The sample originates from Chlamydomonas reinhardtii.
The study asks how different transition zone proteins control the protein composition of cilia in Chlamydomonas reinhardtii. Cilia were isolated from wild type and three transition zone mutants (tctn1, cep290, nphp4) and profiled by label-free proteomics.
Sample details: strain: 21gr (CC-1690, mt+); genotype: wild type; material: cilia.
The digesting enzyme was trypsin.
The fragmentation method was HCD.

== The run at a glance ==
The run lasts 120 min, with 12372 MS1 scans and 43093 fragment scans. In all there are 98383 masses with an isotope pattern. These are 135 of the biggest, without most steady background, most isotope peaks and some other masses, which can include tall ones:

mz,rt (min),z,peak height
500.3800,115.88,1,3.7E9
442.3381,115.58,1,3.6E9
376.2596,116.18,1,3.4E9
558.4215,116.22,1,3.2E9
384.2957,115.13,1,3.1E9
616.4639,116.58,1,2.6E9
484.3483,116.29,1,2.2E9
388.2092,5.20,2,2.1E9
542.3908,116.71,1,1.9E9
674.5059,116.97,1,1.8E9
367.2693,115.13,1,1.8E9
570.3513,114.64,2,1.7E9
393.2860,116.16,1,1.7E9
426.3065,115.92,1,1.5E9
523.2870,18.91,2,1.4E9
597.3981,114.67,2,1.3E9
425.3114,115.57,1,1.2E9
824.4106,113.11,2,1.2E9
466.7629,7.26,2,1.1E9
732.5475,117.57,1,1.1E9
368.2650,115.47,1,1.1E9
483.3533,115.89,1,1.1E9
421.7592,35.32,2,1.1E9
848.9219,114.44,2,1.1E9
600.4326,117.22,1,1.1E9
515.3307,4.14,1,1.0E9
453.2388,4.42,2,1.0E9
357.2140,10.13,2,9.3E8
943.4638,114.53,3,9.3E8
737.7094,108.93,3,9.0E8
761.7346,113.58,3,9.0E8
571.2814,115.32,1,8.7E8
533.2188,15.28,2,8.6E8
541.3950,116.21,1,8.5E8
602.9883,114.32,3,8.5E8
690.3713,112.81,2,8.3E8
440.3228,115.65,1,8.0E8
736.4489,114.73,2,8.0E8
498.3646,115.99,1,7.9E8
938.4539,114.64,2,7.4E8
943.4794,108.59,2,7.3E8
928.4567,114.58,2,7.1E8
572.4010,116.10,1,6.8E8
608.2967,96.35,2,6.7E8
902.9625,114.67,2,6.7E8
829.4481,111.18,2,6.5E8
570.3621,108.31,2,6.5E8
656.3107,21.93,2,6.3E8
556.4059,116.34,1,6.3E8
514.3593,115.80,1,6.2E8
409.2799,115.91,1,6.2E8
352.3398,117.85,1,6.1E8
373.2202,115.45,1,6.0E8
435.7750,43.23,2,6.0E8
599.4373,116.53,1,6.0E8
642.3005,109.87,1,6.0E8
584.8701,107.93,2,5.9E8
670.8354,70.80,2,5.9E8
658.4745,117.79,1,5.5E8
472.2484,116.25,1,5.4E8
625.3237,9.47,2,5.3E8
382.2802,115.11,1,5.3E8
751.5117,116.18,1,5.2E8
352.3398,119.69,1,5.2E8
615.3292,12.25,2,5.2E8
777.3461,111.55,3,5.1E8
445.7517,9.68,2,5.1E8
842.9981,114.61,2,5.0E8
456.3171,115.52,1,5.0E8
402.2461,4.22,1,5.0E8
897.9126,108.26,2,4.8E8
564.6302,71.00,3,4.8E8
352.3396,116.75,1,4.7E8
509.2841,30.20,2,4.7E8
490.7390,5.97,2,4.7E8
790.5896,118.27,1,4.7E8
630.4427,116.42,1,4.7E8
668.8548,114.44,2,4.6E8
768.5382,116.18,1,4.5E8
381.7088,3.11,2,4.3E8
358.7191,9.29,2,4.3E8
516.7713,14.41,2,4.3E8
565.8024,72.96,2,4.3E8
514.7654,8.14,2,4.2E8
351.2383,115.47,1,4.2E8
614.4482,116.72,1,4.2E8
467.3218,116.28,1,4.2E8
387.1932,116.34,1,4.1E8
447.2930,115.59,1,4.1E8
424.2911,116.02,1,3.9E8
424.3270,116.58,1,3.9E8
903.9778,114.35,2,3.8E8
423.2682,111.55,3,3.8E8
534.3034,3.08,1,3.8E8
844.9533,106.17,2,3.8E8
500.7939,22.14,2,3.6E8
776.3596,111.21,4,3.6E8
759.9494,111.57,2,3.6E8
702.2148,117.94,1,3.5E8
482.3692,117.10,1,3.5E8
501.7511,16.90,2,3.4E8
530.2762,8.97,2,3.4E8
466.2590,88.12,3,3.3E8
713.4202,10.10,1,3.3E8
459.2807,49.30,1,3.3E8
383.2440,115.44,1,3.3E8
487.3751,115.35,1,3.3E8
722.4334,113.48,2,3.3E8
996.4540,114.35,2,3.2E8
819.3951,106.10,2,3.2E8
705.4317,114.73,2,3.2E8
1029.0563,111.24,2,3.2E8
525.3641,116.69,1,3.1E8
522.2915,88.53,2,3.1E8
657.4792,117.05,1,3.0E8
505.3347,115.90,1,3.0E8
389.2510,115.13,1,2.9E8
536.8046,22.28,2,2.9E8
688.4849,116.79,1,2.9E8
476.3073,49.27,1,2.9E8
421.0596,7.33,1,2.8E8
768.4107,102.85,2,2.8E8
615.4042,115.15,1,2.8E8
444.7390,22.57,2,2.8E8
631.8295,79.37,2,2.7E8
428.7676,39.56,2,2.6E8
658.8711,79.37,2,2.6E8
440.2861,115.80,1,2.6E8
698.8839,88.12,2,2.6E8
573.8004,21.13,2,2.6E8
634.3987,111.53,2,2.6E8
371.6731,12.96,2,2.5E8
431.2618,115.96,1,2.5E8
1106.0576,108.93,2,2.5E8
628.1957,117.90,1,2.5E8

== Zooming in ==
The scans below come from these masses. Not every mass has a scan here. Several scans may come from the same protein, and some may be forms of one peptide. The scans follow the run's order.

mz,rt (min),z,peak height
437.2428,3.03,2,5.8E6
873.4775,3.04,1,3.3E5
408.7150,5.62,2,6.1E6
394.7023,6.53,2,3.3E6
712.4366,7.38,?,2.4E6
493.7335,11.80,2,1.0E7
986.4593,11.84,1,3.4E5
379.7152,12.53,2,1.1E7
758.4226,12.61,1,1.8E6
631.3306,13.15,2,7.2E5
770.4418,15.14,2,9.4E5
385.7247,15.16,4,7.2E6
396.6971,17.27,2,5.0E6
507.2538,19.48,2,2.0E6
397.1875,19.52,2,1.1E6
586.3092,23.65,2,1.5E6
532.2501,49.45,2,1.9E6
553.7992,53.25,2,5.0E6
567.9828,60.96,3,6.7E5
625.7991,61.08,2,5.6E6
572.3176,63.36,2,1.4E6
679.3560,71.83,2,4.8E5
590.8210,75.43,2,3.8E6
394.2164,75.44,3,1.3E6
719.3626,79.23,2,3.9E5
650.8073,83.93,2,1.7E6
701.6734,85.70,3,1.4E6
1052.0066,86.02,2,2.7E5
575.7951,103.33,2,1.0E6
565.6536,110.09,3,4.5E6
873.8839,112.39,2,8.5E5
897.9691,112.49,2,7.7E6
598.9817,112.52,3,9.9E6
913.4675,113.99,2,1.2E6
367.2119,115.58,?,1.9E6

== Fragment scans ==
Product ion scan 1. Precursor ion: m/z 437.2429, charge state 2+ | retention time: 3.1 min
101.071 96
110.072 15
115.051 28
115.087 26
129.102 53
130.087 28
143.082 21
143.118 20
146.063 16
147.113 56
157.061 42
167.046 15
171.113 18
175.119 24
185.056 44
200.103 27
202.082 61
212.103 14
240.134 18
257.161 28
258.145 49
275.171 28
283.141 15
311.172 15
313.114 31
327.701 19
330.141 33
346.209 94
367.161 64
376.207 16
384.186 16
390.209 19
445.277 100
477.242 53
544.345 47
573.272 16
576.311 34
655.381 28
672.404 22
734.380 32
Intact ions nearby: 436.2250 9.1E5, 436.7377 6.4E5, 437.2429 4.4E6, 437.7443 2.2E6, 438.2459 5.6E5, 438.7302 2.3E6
Top candidate: SNQVVAQK, confident, 99%
Protein: cGMP-dependent protein kinase (CL-PK2, Q9FXQ0)
Fragment matches: [(147.113, "y1+"), (275.171, "y2+"), (346.209, "y3+"), (445.277, "y4+"), (544.345, "y5+"), (672.404, "y6+"), (202.082, "b2+"), (330.141, "b3+"), (129.102, "y1-H2O+"), (130.087, "y1-NH3+"), (257.161, "y2-H2O+"), (258.145, "y2-NH3+"), (655.381, "y6-NH3+"), (185.056, "b2-NH3+"), (313.114, "b3-NH3+"), (143.118, "internal-VA-CO"), (171.113, "internal-VA"), (200.103, "internal-AQ"), (101.071, "imm. Q")]

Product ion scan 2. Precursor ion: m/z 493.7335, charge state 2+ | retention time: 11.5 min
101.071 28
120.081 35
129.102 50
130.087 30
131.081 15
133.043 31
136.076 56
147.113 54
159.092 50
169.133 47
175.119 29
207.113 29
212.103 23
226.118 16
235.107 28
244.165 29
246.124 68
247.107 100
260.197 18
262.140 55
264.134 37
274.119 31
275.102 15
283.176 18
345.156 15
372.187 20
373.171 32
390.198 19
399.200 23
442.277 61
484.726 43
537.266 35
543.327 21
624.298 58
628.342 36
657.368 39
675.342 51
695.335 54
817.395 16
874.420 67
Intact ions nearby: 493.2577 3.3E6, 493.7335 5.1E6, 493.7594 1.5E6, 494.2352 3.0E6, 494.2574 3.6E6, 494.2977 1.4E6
Top candidate: QYASFQDK, confident, 99%
Protein: cGMP-dependent protein kinase (CL-PK2, Q9FXQ0)
Fragment matches: [(147.113, "y1+"), (262.140, "y2+"), (390.198, "y3+"), (537.266, "y4+"), (624.298, "y5+"), (695.335, "y6+"), (129.102, "y1-H2O+"), (130.087, "y1-NH3+"), (372.187, "y3-H2O+"), (373.171, "y3-NH3+"), (274.119, "b2-H2O+"), (275.102, "b2-NH3+"), (345.156, "b3-H2O+"), (101.071, "a1+"), (264.134, "a2+"), (484.726, "precursor-H2O++"), (207.113, "internal-YA-CO"), (235.107, "internal-YA"), (120.081, "imm. F"), (136.076, "imm. Y")]
Likely co-fragmented peptide: IGC(+57.02)NTPAVR, charge 2, m/z 494.26; its peaks: y1+ 175.119, y4+ 442.277, y5+ 543.327, y6+ 657.368, y7+ 817.395, y8+ 874.420

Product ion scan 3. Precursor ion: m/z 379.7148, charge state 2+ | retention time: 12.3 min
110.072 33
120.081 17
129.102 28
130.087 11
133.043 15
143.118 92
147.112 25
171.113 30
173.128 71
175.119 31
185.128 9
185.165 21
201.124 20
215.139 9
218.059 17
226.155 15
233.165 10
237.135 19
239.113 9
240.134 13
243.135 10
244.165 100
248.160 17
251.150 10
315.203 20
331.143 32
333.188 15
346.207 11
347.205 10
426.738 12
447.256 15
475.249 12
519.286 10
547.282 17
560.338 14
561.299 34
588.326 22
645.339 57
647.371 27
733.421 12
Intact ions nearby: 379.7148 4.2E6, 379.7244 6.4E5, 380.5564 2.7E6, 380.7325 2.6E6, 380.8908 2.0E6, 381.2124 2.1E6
Top candidate: IGC(+57.02)LAPK, confident, 99%
Protein: cGMP-dependent protein kinase (CL-PK2, Q9FXQ0)
Fragment matches: [(147.112, "y1+"), (244.165, "y2+"), (315.203, "y3+"), (645.339, "y6+"), (171.113, "b2+"), (331.143, "b3+"), (129.102, "y1-H2O+"), (130.087, "y1-NH3+"), (226.155, "y2-H2O+"), (143.118, "a2+"), (185.128, "internal-LA"), (218.059, "internal-GC(+57.02)"), (133.043, "imm. C(cam)")]

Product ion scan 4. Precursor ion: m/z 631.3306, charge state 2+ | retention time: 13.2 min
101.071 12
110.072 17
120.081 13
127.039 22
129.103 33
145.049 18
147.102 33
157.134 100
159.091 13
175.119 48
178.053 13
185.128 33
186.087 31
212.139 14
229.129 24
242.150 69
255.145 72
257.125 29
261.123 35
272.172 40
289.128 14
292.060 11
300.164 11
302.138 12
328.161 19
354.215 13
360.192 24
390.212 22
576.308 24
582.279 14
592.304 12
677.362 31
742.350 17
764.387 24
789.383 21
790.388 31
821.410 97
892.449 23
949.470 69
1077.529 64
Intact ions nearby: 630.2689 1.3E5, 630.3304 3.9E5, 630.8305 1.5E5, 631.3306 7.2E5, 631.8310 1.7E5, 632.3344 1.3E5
Top candidate: AIGAGAGSTSVGASR, confident, 99%
Protein: RING-type domain-containing protein (CHLRE_03g158400v5, A0A2K3DW76)
Fragment matches: [(175.119, "y1+"), (390.212, "y4+"), (576.308, "y6+"), (677.362, "y7+"), (764.387, "y8+"), (821.410, "y9+"), (892.449, "y10+"), (949.470, "y11+"), (1077.529, "y13+"), (185.128, "b2+"), (242.150, "b3+"), (157.134, "a2+"), (186.087, "internal-GAG"), (257.125, "internal-GAGA")]

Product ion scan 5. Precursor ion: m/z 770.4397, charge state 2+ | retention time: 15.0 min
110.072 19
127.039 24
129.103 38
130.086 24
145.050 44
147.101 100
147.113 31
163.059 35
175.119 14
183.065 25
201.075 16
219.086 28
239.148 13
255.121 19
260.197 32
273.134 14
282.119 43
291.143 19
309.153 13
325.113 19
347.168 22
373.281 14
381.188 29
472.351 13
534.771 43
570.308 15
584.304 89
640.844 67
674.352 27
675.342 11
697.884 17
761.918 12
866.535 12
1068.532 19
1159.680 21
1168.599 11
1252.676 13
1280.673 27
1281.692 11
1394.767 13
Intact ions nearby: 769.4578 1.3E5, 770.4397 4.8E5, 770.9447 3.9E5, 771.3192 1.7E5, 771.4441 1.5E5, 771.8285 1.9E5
Top candidate: GSHVHRPPAEVLIK, confident, 99%
Protein: cGMP-dependent protein kinase (CL-PK2, Q9FXQ0)
Fragment matches: [(147.113, "y1+"), (260.197, "y2+"), (373.281, "y3+"), (472.351, "y4+"), (866.535, "y8+"), (282.119, "b3+"), (381.188, "b4+"), (674.352, "b6+"), (1068.532, "b10+"), (534.771, "b10++"), (584.304, "b11++"), (640.844, "b12++"), (129.103, "y1-H2O+"), (130.086, "y1-NH3+"), (110.072, "imm. H")]

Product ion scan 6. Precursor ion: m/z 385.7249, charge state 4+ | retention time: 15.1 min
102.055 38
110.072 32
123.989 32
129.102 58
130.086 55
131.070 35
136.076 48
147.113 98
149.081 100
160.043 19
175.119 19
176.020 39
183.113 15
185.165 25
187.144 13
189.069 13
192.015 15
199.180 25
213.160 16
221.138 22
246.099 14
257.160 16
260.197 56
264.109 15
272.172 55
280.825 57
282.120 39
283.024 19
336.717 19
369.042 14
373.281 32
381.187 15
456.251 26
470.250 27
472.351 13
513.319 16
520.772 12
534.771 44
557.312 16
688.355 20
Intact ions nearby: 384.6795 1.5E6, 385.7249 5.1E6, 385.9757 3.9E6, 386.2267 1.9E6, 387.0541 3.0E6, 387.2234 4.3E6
The same neutral mass as scan 5, at another charge and at about the same time. The peaks in common include that scan's b3+, b4+, b10++, y1+, y2+, y3+ and y4+.
Top candidate: GSHVHRPPAEVLIK, confident, 99%
Protein: cGMP-dependent protein kinase (CL-PK2, Q9FXQ0)
Fragment matches: [(147.113, "y1+"), (260.197, "y2+"), (373.281, "y3+"), (187.144, "y3++"), (472.351, "y4+"), (336.717, "y6++"), (282.120, "b3+"), (381.187, "b4+"), (470.250, "b9++"), (534.771, "b10++"), (129.102, "y1-H2O+"), (130.086, "y1-NH3+"), (264.109, "b3-H2O+"), (102.055, "imm. E"), (110.072, "imm. H")]

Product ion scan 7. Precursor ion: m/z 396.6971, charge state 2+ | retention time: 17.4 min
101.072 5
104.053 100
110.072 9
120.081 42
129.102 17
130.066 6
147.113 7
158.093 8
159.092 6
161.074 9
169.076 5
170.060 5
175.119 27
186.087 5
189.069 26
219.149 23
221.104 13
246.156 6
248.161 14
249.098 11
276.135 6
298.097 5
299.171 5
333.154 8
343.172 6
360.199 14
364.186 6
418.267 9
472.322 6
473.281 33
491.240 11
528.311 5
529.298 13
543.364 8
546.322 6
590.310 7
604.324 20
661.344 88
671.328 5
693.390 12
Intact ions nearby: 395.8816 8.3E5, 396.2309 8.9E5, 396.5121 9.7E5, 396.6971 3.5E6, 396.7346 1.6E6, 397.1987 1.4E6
Top candidate: MGMLNAR, confident, 99%
Protein: cGMP-dependent protein kinase (CL-PK2, Q9FXQ0)
Fragment matches: [(175.119, "y1+"), (246.156, "y2+"), (360.199, "y3+"), (473.281, "y4+"), (604.324, "y5+"), (661.344, "y6+"), (189.069, "b2+"), (158.093, "y1-NH3+"), (343.172, "y3-NH3+"), (161.074, "a2+"), (186.087, "internal-NA"), (299.171, "internal-LNA"), (104.053, "imm. M")]

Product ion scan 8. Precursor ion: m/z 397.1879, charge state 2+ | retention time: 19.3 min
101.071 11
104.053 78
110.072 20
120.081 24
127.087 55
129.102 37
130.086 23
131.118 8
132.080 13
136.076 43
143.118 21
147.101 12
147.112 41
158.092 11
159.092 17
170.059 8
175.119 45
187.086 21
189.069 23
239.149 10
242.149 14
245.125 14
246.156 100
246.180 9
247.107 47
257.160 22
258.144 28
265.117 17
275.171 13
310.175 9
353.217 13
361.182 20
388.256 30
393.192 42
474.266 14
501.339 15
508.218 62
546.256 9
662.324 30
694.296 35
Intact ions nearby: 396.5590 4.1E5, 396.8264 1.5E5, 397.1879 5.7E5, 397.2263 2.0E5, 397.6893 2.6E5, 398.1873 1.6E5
Compared with scan 7, this peptide measures about 0.98 Da heavier. The peaks in common include scan 7's b2+, y1+ and y2+. Shifted by that mass: that scan's y3+ to 361.182, y4+ to 474.266, y6+ to 662.324.
Top candidate: MGMLN(+0.98)AR, confident, 99%
Protein: cGMP-dependent protein kinase (CL-PK2, Q9FXQ0)
Fragment matches: [(175.119, "y1+"), (246.156, "y2+"), (361.182, "y3+"), (474.266, "y4+"), (662.324, "y6+"), (189.069, "b2+"), (158.092, "y1-NH3+"), (104.053, "imm. M")]

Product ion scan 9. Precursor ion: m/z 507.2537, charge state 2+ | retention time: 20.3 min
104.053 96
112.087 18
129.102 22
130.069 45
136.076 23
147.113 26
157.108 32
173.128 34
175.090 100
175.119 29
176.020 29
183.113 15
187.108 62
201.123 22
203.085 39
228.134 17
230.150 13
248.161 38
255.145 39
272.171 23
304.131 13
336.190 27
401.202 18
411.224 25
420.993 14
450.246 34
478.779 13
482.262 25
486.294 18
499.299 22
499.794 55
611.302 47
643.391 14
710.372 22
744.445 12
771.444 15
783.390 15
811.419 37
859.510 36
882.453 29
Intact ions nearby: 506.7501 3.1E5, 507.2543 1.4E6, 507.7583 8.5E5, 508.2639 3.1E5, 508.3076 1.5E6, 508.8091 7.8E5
Top candidate: MATVEAYTK, confident, 99%
Protein: cGMP-dependent protein kinase (CL-PK2, Q9FXQ0)
Fragment matches: [(147.113, "y1+"), (248.161, "y2+"), (411.224, "y3+"), (482.262, "y4+"), (611.302, "y5+"), (710.372, "y6+"), (811.419, "y7+"), (882.453, "y8+"), (203.085, "b2+"), (304.131, "b3+"), (129.102, "y1-H2O+"), (230.150, "y2-H2O+"), (175.090, "a2+"), (173.128, "internal-TV-CO"), (183.113, "internal-TV-H2O"), (201.123, "internal-TV"), (401.202, "internal-ATVE"), (104.053, "imm. M"), (136.076, "imm. Y")]

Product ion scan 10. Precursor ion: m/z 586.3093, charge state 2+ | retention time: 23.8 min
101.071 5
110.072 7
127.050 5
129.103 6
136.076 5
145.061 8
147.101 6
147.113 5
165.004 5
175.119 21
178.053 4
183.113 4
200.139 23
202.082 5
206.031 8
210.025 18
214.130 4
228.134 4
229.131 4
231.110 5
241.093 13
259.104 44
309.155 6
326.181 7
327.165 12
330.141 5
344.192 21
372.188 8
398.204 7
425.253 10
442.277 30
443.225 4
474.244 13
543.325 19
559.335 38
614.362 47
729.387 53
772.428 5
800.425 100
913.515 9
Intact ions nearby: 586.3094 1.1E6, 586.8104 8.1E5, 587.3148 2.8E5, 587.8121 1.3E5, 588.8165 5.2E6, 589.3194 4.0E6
Top candidate: GSNIADATPVAR, confident, 99%
Protein: Intraflagellar transport protein 57 (IFT57, Q2XQY7)
Fragment matches: [(175.119, "y1+"), (442.277, "y4+"), (543.325, "y5+"), (614.362, "y6+"), (729.387, "y7+"), (800.425, "y8+"), (913.515, "y9+"), (145.061, "b2+"), (259.104, "b3+"), (372.188, "b4+"), (443.225, "b5+"), (229.131, "y2-NH3+"), (425.253, "y4-NH3+"), (127.050, "b2-H2O+"), (241.093, "b3-H2O+"), (231.110, "a3+"), (344.192, "a4+"), (200.139, "internal-NI-CO"), (202.082, "internal-SN"), (228.134, "internal-NI")]

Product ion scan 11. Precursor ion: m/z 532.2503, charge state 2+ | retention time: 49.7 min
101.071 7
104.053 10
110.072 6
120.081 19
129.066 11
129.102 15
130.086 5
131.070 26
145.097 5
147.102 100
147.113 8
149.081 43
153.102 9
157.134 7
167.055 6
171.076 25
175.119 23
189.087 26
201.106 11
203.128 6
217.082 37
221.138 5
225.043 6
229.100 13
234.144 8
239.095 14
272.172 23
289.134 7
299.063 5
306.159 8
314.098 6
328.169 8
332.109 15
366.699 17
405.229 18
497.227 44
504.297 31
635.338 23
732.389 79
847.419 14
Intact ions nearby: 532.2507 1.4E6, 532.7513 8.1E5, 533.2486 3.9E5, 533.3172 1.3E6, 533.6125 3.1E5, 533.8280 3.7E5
Top candidate: TDDPMVVMR, confident, 99%
Protein: cGMP-dependent protein kinase (CL-PK2, Q9FXQ0)
Fragment matches: [(175.119, "y1+"), (306.159, "y2+"), (405.229, "y3+"), (504.297, "y4+"), (635.338, "y5+"), (732.389, "y6+"), (366.699, "y6++"), (847.419, "y7+"), (217.082, "b2+"), (332.109, "b3+"), (289.134, "y2-NH3+"), (314.098, "b3-H2O+"), (189.087, "a2+"), (201.106, "internal-PM-CO"), (229.100, "internal-PM"), (328.169, "internal-PMV"), (104.053, "imm. M")]

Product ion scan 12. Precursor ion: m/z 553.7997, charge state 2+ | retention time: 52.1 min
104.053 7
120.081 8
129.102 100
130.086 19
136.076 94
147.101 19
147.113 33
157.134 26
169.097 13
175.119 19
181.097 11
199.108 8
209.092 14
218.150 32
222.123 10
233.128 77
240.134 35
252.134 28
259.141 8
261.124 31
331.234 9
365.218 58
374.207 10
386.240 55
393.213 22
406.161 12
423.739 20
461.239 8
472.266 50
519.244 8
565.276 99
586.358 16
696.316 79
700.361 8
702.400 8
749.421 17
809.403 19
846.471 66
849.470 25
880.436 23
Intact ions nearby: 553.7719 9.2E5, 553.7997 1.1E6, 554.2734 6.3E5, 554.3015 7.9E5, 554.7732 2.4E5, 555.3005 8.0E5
Top candidate: YPPYLSPAAK, confident, 99%
Protein: cGMP-dependent protein kinase (CL-PK2, Q9FXQ0)
Fragment matches: [(147.113, "y1+"), (218.150, "y2+"), (386.240, "y4+"), (586.358, "y6+"), (749.421, "y7+"), (846.471, "y8+"), (423.739, "y8++"), (472.266, "y9++"), (261.124, "b2+"), (129.102, "y1-H2O+"), (130.086, "y1-NH3+"), (233.128, "a2+"), (169.097, "internal-PA"), (240.134, "internal-PAA"), (374.207, "internal-PYL"), (461.239, "internal-PYLS"), (136.076, "imm. Y")]
Likely co-fragmented peptide: EPALMGTMTR, charge 2, m/z 553.77; its peaks: y1+ 175.119, y5+ 565.276, y6+ 696.316, y7+ 809.403, y8+ 880.436

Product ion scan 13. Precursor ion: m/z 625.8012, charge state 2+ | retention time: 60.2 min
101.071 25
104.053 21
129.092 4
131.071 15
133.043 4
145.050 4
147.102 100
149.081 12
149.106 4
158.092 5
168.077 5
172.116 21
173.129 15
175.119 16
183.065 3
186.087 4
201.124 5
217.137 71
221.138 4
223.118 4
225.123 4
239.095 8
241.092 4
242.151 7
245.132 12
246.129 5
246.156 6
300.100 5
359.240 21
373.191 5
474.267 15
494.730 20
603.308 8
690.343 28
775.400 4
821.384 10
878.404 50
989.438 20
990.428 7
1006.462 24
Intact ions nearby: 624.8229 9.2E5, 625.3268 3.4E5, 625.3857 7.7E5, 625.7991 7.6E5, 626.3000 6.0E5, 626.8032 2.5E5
Top candidate: MLQGMSEDLAR, confident, 99%
Protein: cGMP-dependent protein kinase (CL-PK2, Q9FXQ0)
Fragment matches: [(175.119, "y1+"), (246.156, "y2+"), (359.240, "y3+"), (474.267, "y4+"), (603.308, "y5+"), (690.343, "y6+"), (821.384, "y7+"), (878.404, "y8+"), (1006.462, "y9+"), (245.132, "b2+"), (373.191, "b3+"), (158.092, "y1-NH3+"), (989.438, "y9-NH3+"), (494.730, "y9-H2O++"), (217.137, "a2+"), (186.087, "internal-QG"), (242.151, "internal-LQ"), (101.071, "imm. Q"), (104.053, "imm. M")]

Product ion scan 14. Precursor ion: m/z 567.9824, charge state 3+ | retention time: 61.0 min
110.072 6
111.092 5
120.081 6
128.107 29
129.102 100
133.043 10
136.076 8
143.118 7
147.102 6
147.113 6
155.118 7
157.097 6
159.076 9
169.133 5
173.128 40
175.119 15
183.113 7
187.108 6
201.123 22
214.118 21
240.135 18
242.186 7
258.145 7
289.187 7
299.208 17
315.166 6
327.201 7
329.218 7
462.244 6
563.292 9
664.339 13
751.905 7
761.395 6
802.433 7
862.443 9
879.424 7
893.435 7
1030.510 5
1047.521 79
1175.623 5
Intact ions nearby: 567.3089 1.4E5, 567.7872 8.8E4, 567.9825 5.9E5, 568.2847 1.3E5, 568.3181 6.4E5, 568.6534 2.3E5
Top candidate: VTGVGLKPAGSATTTWR, confident, 99%
Protein: Pherophorin domain-containing protein (CHLRE_17g717850v5, A0A2K3CQ34)
Fragment matches: [(175.119, "y1+"), (462.244, "y3+"), (563.292, "y4+"), (664.339, "y5+"), (879.424, "y8+"), (1047.521, "y10+"), (1175.623, "y11+"), (201.123, "b2+"), (258.145, "b3+"), (183.113, "b2-H2O+"), (240.135, "b3-H2O+"), (173.128, "a2+"), (129.102, "internal-GV-CO"), (157.097, "internal-GV"), (159.076, "internal-TG"), (214.118, "internal-GVG"), (242.186, "internal-LK"), (299.208, "internal-GLK"), (315.166, "internal-TGVG"), (327.201, "internal-GVGL")]

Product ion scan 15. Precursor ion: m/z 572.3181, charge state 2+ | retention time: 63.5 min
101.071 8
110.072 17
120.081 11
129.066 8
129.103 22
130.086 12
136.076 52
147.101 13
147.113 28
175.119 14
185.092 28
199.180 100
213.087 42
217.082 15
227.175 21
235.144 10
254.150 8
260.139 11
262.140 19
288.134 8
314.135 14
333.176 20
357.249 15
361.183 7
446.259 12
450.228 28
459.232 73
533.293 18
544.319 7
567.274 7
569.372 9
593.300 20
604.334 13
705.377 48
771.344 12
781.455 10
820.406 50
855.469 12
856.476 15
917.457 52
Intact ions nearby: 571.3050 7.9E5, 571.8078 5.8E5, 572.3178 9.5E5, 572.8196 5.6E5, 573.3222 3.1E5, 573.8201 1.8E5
Top candidate: LLPDTASLADK, confident, 99%
Protein: Intraflagellar transport protein component IFT52 (Q944U2)
Fragment matches: [(147.113, "y1+"), (262.140, "y2+"), (333.176, "y3+"), (446.259, "y4+"), (533.293, "y5+"), (604.334, "y6+"), (705.377, "y7+"), (820.406, "y8+"), (917.457, "y9+"), (459.232, "y9++"), (227.175, "b2+"), (129.103, "y1-H2O+"), (130.086, "y1-NH3+"), (450.228, "y9-H2O++"), (199.180, "a2+"), (185.092, "internal-PD-CO"), (213.087, "internal-PD"), (217.082, "internal-DT"), (314.135, "internal-PDT")]

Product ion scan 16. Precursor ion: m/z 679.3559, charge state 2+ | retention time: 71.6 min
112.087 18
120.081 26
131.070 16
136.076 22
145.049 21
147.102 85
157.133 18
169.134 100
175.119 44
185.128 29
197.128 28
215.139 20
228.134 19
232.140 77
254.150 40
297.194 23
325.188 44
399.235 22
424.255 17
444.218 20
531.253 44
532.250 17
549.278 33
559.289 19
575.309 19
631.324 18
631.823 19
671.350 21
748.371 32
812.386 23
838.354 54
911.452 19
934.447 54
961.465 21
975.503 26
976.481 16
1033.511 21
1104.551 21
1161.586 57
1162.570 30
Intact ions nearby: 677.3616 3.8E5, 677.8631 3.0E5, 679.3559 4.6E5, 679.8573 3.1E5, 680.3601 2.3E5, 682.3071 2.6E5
Top candidate: PVGAVWAQPGYGR, confident, 99%
Protein: Intraflagellar transport protein component IFT52 (Q944U2)
Fragment matches: [(175.119, "y1+"), (232.140, "y2+"), (549.278, "y5+"), (748.371, "y7+"), (934.447, "y8+"), (1033.511, "y9+"), (1104.551, "y10+"), (1161.586, "y11+"), (197.128, "b2+"), (254.150, "b3+"), (325.188, "b4+"), (424.255, "b5+"), (532.250, "y5-NH3+"), (169.134, "a2+"), (297.194, "a4+"), (228.134, "internal-VGA"), (112.087, "imm. R-NH3"), (136.076, "imm. Y")]

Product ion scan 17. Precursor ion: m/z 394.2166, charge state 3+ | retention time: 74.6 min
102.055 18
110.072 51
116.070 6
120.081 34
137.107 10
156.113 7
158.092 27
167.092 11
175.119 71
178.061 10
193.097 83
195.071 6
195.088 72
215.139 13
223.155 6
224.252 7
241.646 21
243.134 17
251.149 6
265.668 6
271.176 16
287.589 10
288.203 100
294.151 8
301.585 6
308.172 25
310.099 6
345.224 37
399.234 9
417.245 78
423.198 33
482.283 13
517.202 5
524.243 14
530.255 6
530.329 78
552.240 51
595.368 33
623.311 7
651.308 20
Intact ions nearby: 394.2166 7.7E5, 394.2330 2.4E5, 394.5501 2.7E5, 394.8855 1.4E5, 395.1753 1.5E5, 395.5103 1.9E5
Top candidate: GHLDEVLELR, confident, 99%
Protein: cGMP-dependent protein kinase (CL-PK2, Q9FXQ0)
Fragment matches: [(175.119, "y1+"), (288.203, "y2+"), (417.245, "y3+"), (530.329, "y4+"), (265.668, "y4++"), (195.088, "b2+"), (308.172, "b3+"), (423.198, "b4+"), (552.240, "b5+"), (651.308, "b6+"), (158.092, "y1-NH3+"), (271.176, "y2-NH3+"), (399.234, "y3-H2O+"), (167.092, "a2+"), (524.243, "a5+"), (623.311, "a6+"), (215.139, "internal-LE-CO"), (223.155, "internal-HL-CO"), (243.134, "internal-LE"), (251.149, "internal-HL"), (102.055, "imm. E"), (110.072, "imm. H")]

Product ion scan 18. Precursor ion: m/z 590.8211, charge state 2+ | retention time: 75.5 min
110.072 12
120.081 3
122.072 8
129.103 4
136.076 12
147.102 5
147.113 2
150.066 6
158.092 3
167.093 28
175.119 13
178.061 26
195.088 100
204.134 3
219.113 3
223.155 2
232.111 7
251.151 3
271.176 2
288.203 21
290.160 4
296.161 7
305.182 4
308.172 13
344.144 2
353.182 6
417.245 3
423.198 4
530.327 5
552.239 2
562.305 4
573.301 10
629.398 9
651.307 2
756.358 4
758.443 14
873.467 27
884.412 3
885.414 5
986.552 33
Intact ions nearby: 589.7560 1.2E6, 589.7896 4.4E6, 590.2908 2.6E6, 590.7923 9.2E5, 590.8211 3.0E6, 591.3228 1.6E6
Same neutral mass as scan 17, in a different charge state. Shared peaks include scan 17's b3+, b4+, b5+, b6+, y1+, y2+, y3+ and y4+.
Top candidate: GHLDEVLELR, confident, 99%
Protein: cGMP-dependent protein kinase (CL-PK2, Q9FXQ0)
Fragment matches: [(175.119, "y1+"), (288.203, "y2+"), (417.245, "y3+"), (530.327, "y4+"), (629.398, "y5+"), (758.443, "y6+"), (873.467, "y7+"), (986.552, "y8+"), (562.305, "y9++"), (195.088, "b2+"), (308.172, "b3+"), (423.198, "b4+"), (552.239, "b5+"), (651.307, "b6+"), (158.092, "y1-NH3+"), (271.176, "y2-NH3+"), (290.160, "b3-H2O+"), (167.093, "a2+"), (223.155, "internal-HL-CO"), (251.151, "internal-HL"), (344.144, "internal-DEV"), (110.072, "imm. H")]

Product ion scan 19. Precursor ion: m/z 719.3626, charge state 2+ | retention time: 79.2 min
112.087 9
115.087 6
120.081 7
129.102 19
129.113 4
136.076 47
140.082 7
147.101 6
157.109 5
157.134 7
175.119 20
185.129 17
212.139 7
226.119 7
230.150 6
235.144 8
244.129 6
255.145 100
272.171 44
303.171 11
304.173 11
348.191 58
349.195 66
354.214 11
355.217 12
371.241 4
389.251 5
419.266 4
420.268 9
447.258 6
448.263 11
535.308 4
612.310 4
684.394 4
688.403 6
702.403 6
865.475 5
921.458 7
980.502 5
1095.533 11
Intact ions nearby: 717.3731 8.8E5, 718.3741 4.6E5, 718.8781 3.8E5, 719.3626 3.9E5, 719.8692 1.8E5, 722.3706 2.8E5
Top candidate: VDKDDFTLDTLR, fairly confident, 90%
Protein: Intraflagellar transport protein component IFT52 (Q944U2)
Fragment matches: [(175.119, "y1+"), (389.251, "y3+"), (865.475, "y7+"), (980.502, "y8+"), (1095.533, "y9+"), (612.310, "y10++"), (157.109, "y1-H2O+"), (371.241, "y3-H2O+"), (112.087, "imm. R-NH3"), (120.081, "imm. F"), (129.113, "imm. R")]

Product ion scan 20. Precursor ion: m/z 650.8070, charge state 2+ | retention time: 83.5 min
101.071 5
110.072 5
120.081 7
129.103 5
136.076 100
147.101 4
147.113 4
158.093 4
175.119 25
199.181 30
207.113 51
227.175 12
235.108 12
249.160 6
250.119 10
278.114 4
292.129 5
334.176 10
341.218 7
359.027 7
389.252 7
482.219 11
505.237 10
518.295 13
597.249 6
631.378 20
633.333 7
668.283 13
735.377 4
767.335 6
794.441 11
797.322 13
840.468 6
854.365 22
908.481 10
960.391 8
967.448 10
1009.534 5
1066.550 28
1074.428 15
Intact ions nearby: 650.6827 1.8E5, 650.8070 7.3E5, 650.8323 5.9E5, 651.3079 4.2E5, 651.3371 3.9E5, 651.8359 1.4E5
Top candidate: LLNYEADFC(+57.02)R, confident, 99%
Protein: Intraflagellar transport protein 57 (IFT57, Q2XQY7)
Fragment matches: [(175.119, "y1+"), (482.219, "y3+"), (597.249, "y4+"), (668.283, "y5+"), (797.322, "y6+"), (960.391, "y7+"), (1074.428, "y8+"), (227.175, "b2+"), (341.218, "b3+"), (633.333, "b5+"), (158.093, "y1-NH3+"), (199.181, "a2+"), (250.119, "internal-NY-CO"), (278.114, "internal-NY"), (120.081, "imm. F"), (136.076, "imm. Y")]

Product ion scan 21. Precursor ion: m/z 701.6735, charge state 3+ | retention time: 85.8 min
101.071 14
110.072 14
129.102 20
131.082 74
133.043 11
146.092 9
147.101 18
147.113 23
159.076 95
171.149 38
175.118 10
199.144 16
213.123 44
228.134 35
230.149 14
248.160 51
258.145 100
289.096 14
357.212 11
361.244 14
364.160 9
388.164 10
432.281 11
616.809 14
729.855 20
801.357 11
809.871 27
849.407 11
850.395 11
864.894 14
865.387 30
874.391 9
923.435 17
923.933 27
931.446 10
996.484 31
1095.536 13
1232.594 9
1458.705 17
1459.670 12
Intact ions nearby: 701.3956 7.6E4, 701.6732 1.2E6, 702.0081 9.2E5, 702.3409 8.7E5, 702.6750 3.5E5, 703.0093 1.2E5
Top candidate: SAVVQC(+57.02)PEHVFC(+57.02)EQAITK, confident, 99%
Protein: cGMP-dependent protein kinase (CL-PK2, Q9FXQ0)
Fragment matches: [(147.113, "y1+"), (248.160, "y2+"), (361.244, "y3+"), (432.281, "y4+"), (849.407, "y7+"), (996.484, "y8+"), (616.809, "y10++"), (1458.705, "y12+"), (729.855, "y12++"), (809.871, "y13++"), (923.435, "y15++"), (159.076, "b2+"), (258.145, "b3+"), (357.212, "b4+"), (129.102, "y1-H2O+"), (801.357, "y13-NH3++"), (864.894, "y14-H2O++"), (865.387, "y14-NH3++"), (131.082, "a2+"), (230.149, "a3+"), (171.149, "internal-VV-CO"), (199.144, "internal-VV"), (228.134, "internal-VQ"), (289.096, "internal-QC(+57.02)"), (364.160, "internal-PEH"), (388.164, "internal-VQC(+57.02)"), (101.071, "imm. Q"), (110.072, "imm. H"), (133.043, "imm. C(cam)"), (923.933, "y15++ isotope")]

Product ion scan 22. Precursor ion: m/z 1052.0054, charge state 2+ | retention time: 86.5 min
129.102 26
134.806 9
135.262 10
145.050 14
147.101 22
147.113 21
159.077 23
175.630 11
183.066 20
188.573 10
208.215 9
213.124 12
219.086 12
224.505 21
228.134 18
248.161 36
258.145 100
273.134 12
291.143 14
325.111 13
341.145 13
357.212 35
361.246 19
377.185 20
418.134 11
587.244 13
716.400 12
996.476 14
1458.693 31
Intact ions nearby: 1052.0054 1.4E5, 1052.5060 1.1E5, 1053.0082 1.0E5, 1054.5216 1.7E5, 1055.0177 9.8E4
The same neutral mass as scan 21, in a different charge state. The peaks in common include scan 21's b2+, b3+, b4+, y1+, y2+, y3+, y8+ and y12+.
Top candidate: SAVVQC(+57.02)PEHVFC(+57.02)EQAITK, fairly confident, 90%
Protein: cGMP-dependent protein kinase (CL-PK2, Q9FXQ0)
Fragment matches: [(147.113, "y1+"), (248.161, "y2+"), (361.246, "y3+"), (996.476, "y8+"), (1458.693, "y12+"), (159.077, "b2+"), (258.145, "b3+"), (357.212, "b4+"), (129.102, "y1-H2O+"), (228.134, "internal-VQ")]

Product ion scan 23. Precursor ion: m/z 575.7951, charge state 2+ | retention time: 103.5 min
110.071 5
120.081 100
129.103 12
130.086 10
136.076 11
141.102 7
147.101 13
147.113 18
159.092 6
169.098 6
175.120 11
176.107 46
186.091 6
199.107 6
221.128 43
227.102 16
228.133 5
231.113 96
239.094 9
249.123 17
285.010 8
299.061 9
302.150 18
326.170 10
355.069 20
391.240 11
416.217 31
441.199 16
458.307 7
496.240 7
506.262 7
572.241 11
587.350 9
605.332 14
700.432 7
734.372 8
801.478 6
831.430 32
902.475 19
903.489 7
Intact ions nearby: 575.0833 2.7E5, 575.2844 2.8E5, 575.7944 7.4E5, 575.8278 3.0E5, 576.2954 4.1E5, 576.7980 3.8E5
Top candidate: FTAPEVDMLK, confident, 99%
Protein: Intraflagellar transport protein component IFT52 (Q944U2)
Fragment matches: [(147.113, "y1+"), (391.240, "y3+"), (506.262, "y4+"), (605.332, "y5+"), (734.372, "y6+"), (831.430, "y7+"), (416.217, "y7++"), (902.475, "y8+"), (249.123, "b2+"), (129.103, "y1-H2O+"), (130.086, "y1-NH3+"), (231.113, "b2-H2O+"), (302.150, "b3-H2O+"), (221.128, "a2+"), (141.102, "internal-AP-CO"), (169.098, "internal-AP"), (199.107, "internal-PE-CO"), (227.102, "internal-PE"), (326.170, "internal-PEV"), (441.199, "internal-PEVD"), (572.241, "internal-PEVDM"), (120.081, "imm. F")]
Likely co-fragmented peptide: FTTTLELAVR, charge 2, m/z 575.83; its peaks: y1+ 175.120, y4+ 458.307, y5+ 587.350, y6+ 700.432, y7+ 801.478

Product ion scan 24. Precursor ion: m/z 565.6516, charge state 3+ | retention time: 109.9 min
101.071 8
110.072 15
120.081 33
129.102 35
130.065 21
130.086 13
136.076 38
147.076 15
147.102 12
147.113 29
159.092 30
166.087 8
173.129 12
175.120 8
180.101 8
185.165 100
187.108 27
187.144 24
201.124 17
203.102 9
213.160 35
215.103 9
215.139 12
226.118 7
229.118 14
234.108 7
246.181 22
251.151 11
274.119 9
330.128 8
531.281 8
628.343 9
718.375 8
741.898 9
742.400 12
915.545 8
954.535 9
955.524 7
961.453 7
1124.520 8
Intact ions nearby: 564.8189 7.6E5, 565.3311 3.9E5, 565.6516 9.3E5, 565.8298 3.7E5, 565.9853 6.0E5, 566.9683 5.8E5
Top candidate: VIVEGDKGDLFYIVK, fairly confident, 90%
Protein: cGMP-dependent protein kinase (CL-PK2, Q9FXQ0)
Fragment matches: [(147.113, "y1+"), (246.181, "y2+"), (954.535, "y8+"), (741.898, "y13++"), (213.160, "b2+"), (129.102, "y1-H2O+"), (130.086, "y1-NH3+"), (185.165, "a2+"), (201.124, "internal-VE-CO"), (229.118, "internal-VE"), (120.081, "imm. F"), (136.076, "imm. Y"), (742.400, "y13++ isotope")]

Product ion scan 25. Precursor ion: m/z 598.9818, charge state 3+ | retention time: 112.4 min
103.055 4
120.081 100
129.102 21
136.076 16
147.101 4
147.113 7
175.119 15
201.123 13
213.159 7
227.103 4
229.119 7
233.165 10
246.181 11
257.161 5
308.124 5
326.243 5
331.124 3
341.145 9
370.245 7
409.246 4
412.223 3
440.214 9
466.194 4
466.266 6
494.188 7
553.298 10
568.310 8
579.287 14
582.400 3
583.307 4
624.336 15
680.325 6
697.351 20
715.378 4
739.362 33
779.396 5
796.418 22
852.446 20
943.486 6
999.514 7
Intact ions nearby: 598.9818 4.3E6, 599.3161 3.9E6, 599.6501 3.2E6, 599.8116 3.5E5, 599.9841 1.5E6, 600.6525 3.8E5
Top candidate: DLKPENVFIDASGYVK, confident, 99%
Protein: cGMP-dependent protein kinase (CL-PK2, Q9FXQ0)
Fragment matches: [(147.113, "y1+"), (246.181, "y2+"), (409.246, "y3+"), (466.266, "y4+"), (553.298, "y5+"), (624.336, "y6+"), (739.362, "y7+"), (852.446, "y8+"), (999.514, "y9+"), (229.119, "b2+"), (583.307, "b5+"), (697.351, "b6+"), (796.418, "b7+"), (943.486, "b8+"), (129.102, "y1-H2O+"), (680.325, "b6-NH3+"), (779.396, "b7-NH3+"), (201.123, "a2+"), (227.103, "internal-PE"), (308.124, "internal-SGY"), (331.124, "internal-DASG"), (341.145, "internal-PEN"), (440.214, "internal-PENV"), (120.081, "imm. F"), (136.076, "imm. Y")]

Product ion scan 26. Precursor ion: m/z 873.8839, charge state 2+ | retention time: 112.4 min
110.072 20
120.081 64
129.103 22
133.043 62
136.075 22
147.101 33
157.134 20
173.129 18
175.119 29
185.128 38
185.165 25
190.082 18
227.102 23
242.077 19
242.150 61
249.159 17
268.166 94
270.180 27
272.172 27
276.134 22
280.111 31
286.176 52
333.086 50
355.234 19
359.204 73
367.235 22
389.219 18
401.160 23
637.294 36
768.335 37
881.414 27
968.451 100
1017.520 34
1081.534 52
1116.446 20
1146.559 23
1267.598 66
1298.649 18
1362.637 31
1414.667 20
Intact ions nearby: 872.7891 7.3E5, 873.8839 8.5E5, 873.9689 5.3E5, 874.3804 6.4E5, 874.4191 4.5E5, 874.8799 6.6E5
Top candidate: GDC(+57.02)FGEISLMYDSPR, fairly confident, 90%
Protein: cGMP-dependent protein kinase (CL-PK2, Q9FXQ0)
Fragment matches: [(175.119, "y1+"), (272.172, "y2+"), (359.204, "y3+"), (637.294, "y5+"), (768.335, "y6+"), (881.414, "y7+"), (968.451, "y8+"), (1081.534, "y9+"), (1267.598, "y11+"), (1414.667, "y12+"), (333.086, "b3+"), (120.081, "imm. F"), (133.043, "imm. C(cam)"), (136.075, "imm. Y")]

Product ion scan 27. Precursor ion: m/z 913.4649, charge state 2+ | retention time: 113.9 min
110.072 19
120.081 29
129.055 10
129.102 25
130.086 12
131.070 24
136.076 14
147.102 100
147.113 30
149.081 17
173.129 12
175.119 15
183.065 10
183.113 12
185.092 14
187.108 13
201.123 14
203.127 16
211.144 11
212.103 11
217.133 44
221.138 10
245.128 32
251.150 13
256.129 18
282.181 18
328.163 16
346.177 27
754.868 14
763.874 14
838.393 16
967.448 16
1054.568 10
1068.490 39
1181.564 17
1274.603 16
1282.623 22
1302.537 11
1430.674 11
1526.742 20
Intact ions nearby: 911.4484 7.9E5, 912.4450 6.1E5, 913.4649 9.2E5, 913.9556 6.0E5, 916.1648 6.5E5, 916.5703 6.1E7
Top candidate: ISVPFTLTEC(+57.02)TETSIK, confident, 99%
Protein: Pherophorin domain-containing protein (CHLRE_17g717850v5, A0A2K3CQ34)
Fragment matches: [(147.113, "y1+"), (838.393, "y7+"), (967.448, "y8+"), (1068.490, "y9+"), (1181.564, "y10+"), (1282.623, "y11+"), (1526.742, "y13+"), (763.874, "y13++"), (201.123, "b2+"), (129.102, "y1-H2O+"), (130.086, "y1-NH3+"), (754.868, "y13-H2O++"), (183.113, "b2-H2O+"), (282.181, "b3-H2O+"), (173.129, "a2+"), (328.163, "internal-PFT-H2O"), (346.177, "internal-PFT"), (120.081, "imm. F")]

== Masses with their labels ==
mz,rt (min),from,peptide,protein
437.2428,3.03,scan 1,SNQVVAQK,CL-PK2
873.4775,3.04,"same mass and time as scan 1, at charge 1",SNQVVAQK,CL-PK2
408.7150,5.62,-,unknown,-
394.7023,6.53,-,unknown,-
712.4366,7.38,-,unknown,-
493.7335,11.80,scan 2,QYASFQDK,CL-PK2
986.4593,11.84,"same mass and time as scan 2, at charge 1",QYASFQDK,CL-PK2
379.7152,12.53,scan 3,IGC(+57.02)LAPK,CL-PK2
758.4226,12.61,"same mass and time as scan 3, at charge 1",IGC(+57.02)LAPK,CL-PK2
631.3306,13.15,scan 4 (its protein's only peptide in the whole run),AIGAGAGSTSVGASR,RING-type domain-containing protein (A0A2K3DW76) (rests on one peptide)
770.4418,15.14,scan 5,GSHVHRPPAEVLIK,CL-PK2
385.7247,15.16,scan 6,GSHVHRPPAEVLIK,CL-PK2
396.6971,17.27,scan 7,MGMLNAR,CL-PK2
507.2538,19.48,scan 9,MATVEAYTK,CL-PK2
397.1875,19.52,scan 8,MGMLN(+0.98)AR,CL-PK2
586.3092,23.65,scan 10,GSNIADATPVAR,IFT57
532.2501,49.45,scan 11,TDDPMVVMR,CL-PK2
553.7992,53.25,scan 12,YPPYLSPAAK,CL-PK2
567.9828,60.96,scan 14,VTGVGLKPAGSATTTWR,Pherophorin domain-containing protein (A0A2K3CQ34)
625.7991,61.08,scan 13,MLQGMSEDLAR,CL-PK2
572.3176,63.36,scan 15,LLPDTASLADK,Intraflagellar transport protein component IFT52 (Q944U2)
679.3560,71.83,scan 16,PVGAVWAQPGYGR,Intraflagellar transport protein component IFT52 (Q944U2)
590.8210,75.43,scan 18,GHLDEVLELR,CL-PK2
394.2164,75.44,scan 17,GHLDEVLELR,CL-PK2
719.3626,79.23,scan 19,VDKDDFTLDTLR,Intraflagellar transport protein component IFT52 (Q944U2)
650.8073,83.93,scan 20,LLNYEADFC(+57.02)R,IFT57
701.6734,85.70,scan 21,SAVVQC(+57.02)PEHVFC(+57.02)EQAITK,CL-PK2
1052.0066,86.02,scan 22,SAVVQC(+57.02)PEHVFC(+57.02)EQAITK,CL-PK2
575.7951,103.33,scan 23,FTAPEVDMLK,Intraflagellar transport protein component IFT52 (Q944U2)
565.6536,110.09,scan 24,VIVEGDKGDLFYIVK,CL-PK2
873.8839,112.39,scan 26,GDC(+57.02)FGEISLMYDSPR,CL-PK2
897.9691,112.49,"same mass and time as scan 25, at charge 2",DLKPENVFIDASGYVK,CL-PK2
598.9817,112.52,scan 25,DLKPENVFIDASGYVK,CL-PK2
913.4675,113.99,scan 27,ISVPFTLTEC(+57.02)TETSIK,Pherophorin domain-containing protein (A0A2K3CQ34)
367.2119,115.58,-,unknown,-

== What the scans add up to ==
- Scans 1, 2, 3, 5, 6, 7, 8, 9, 11, 12, 13, 17, 18, 21, 22, 24, 25 and 26: 14 peptides of cGMP-dependent protein kinase (CL-PK2, Q9FXQ0). These scans cover residues 124-138, 209-223, 261-269, 296-303, 311-324, 342-351, 408-425, 435-442, 479-485, 488-498, 520-535, 599-607, 618-627 and 642-648 of its 718 residues.
- Scans 10 and 20: 2 peptides of Intraflagellar transport protein 57 (IFT57, Q2XQY7). These scans cover residues 85-94 and 409-420 of its 469 residues.
- Scans 14 and 27: 2 peptides of Pherophorin domain-containing protein (CHLRE_17g717850v5, A0A2K3CQ34). These scans cover residues 355-370 and 515-531 of its 603 residues.
- Scans 15, 16, 19 and 23: 4 peptides of Intraflagellar transport protein component IFT52 (Q944U2). These scans cover residues 43-54, 68-77, 205-217 and 271-281 of its 454 residues.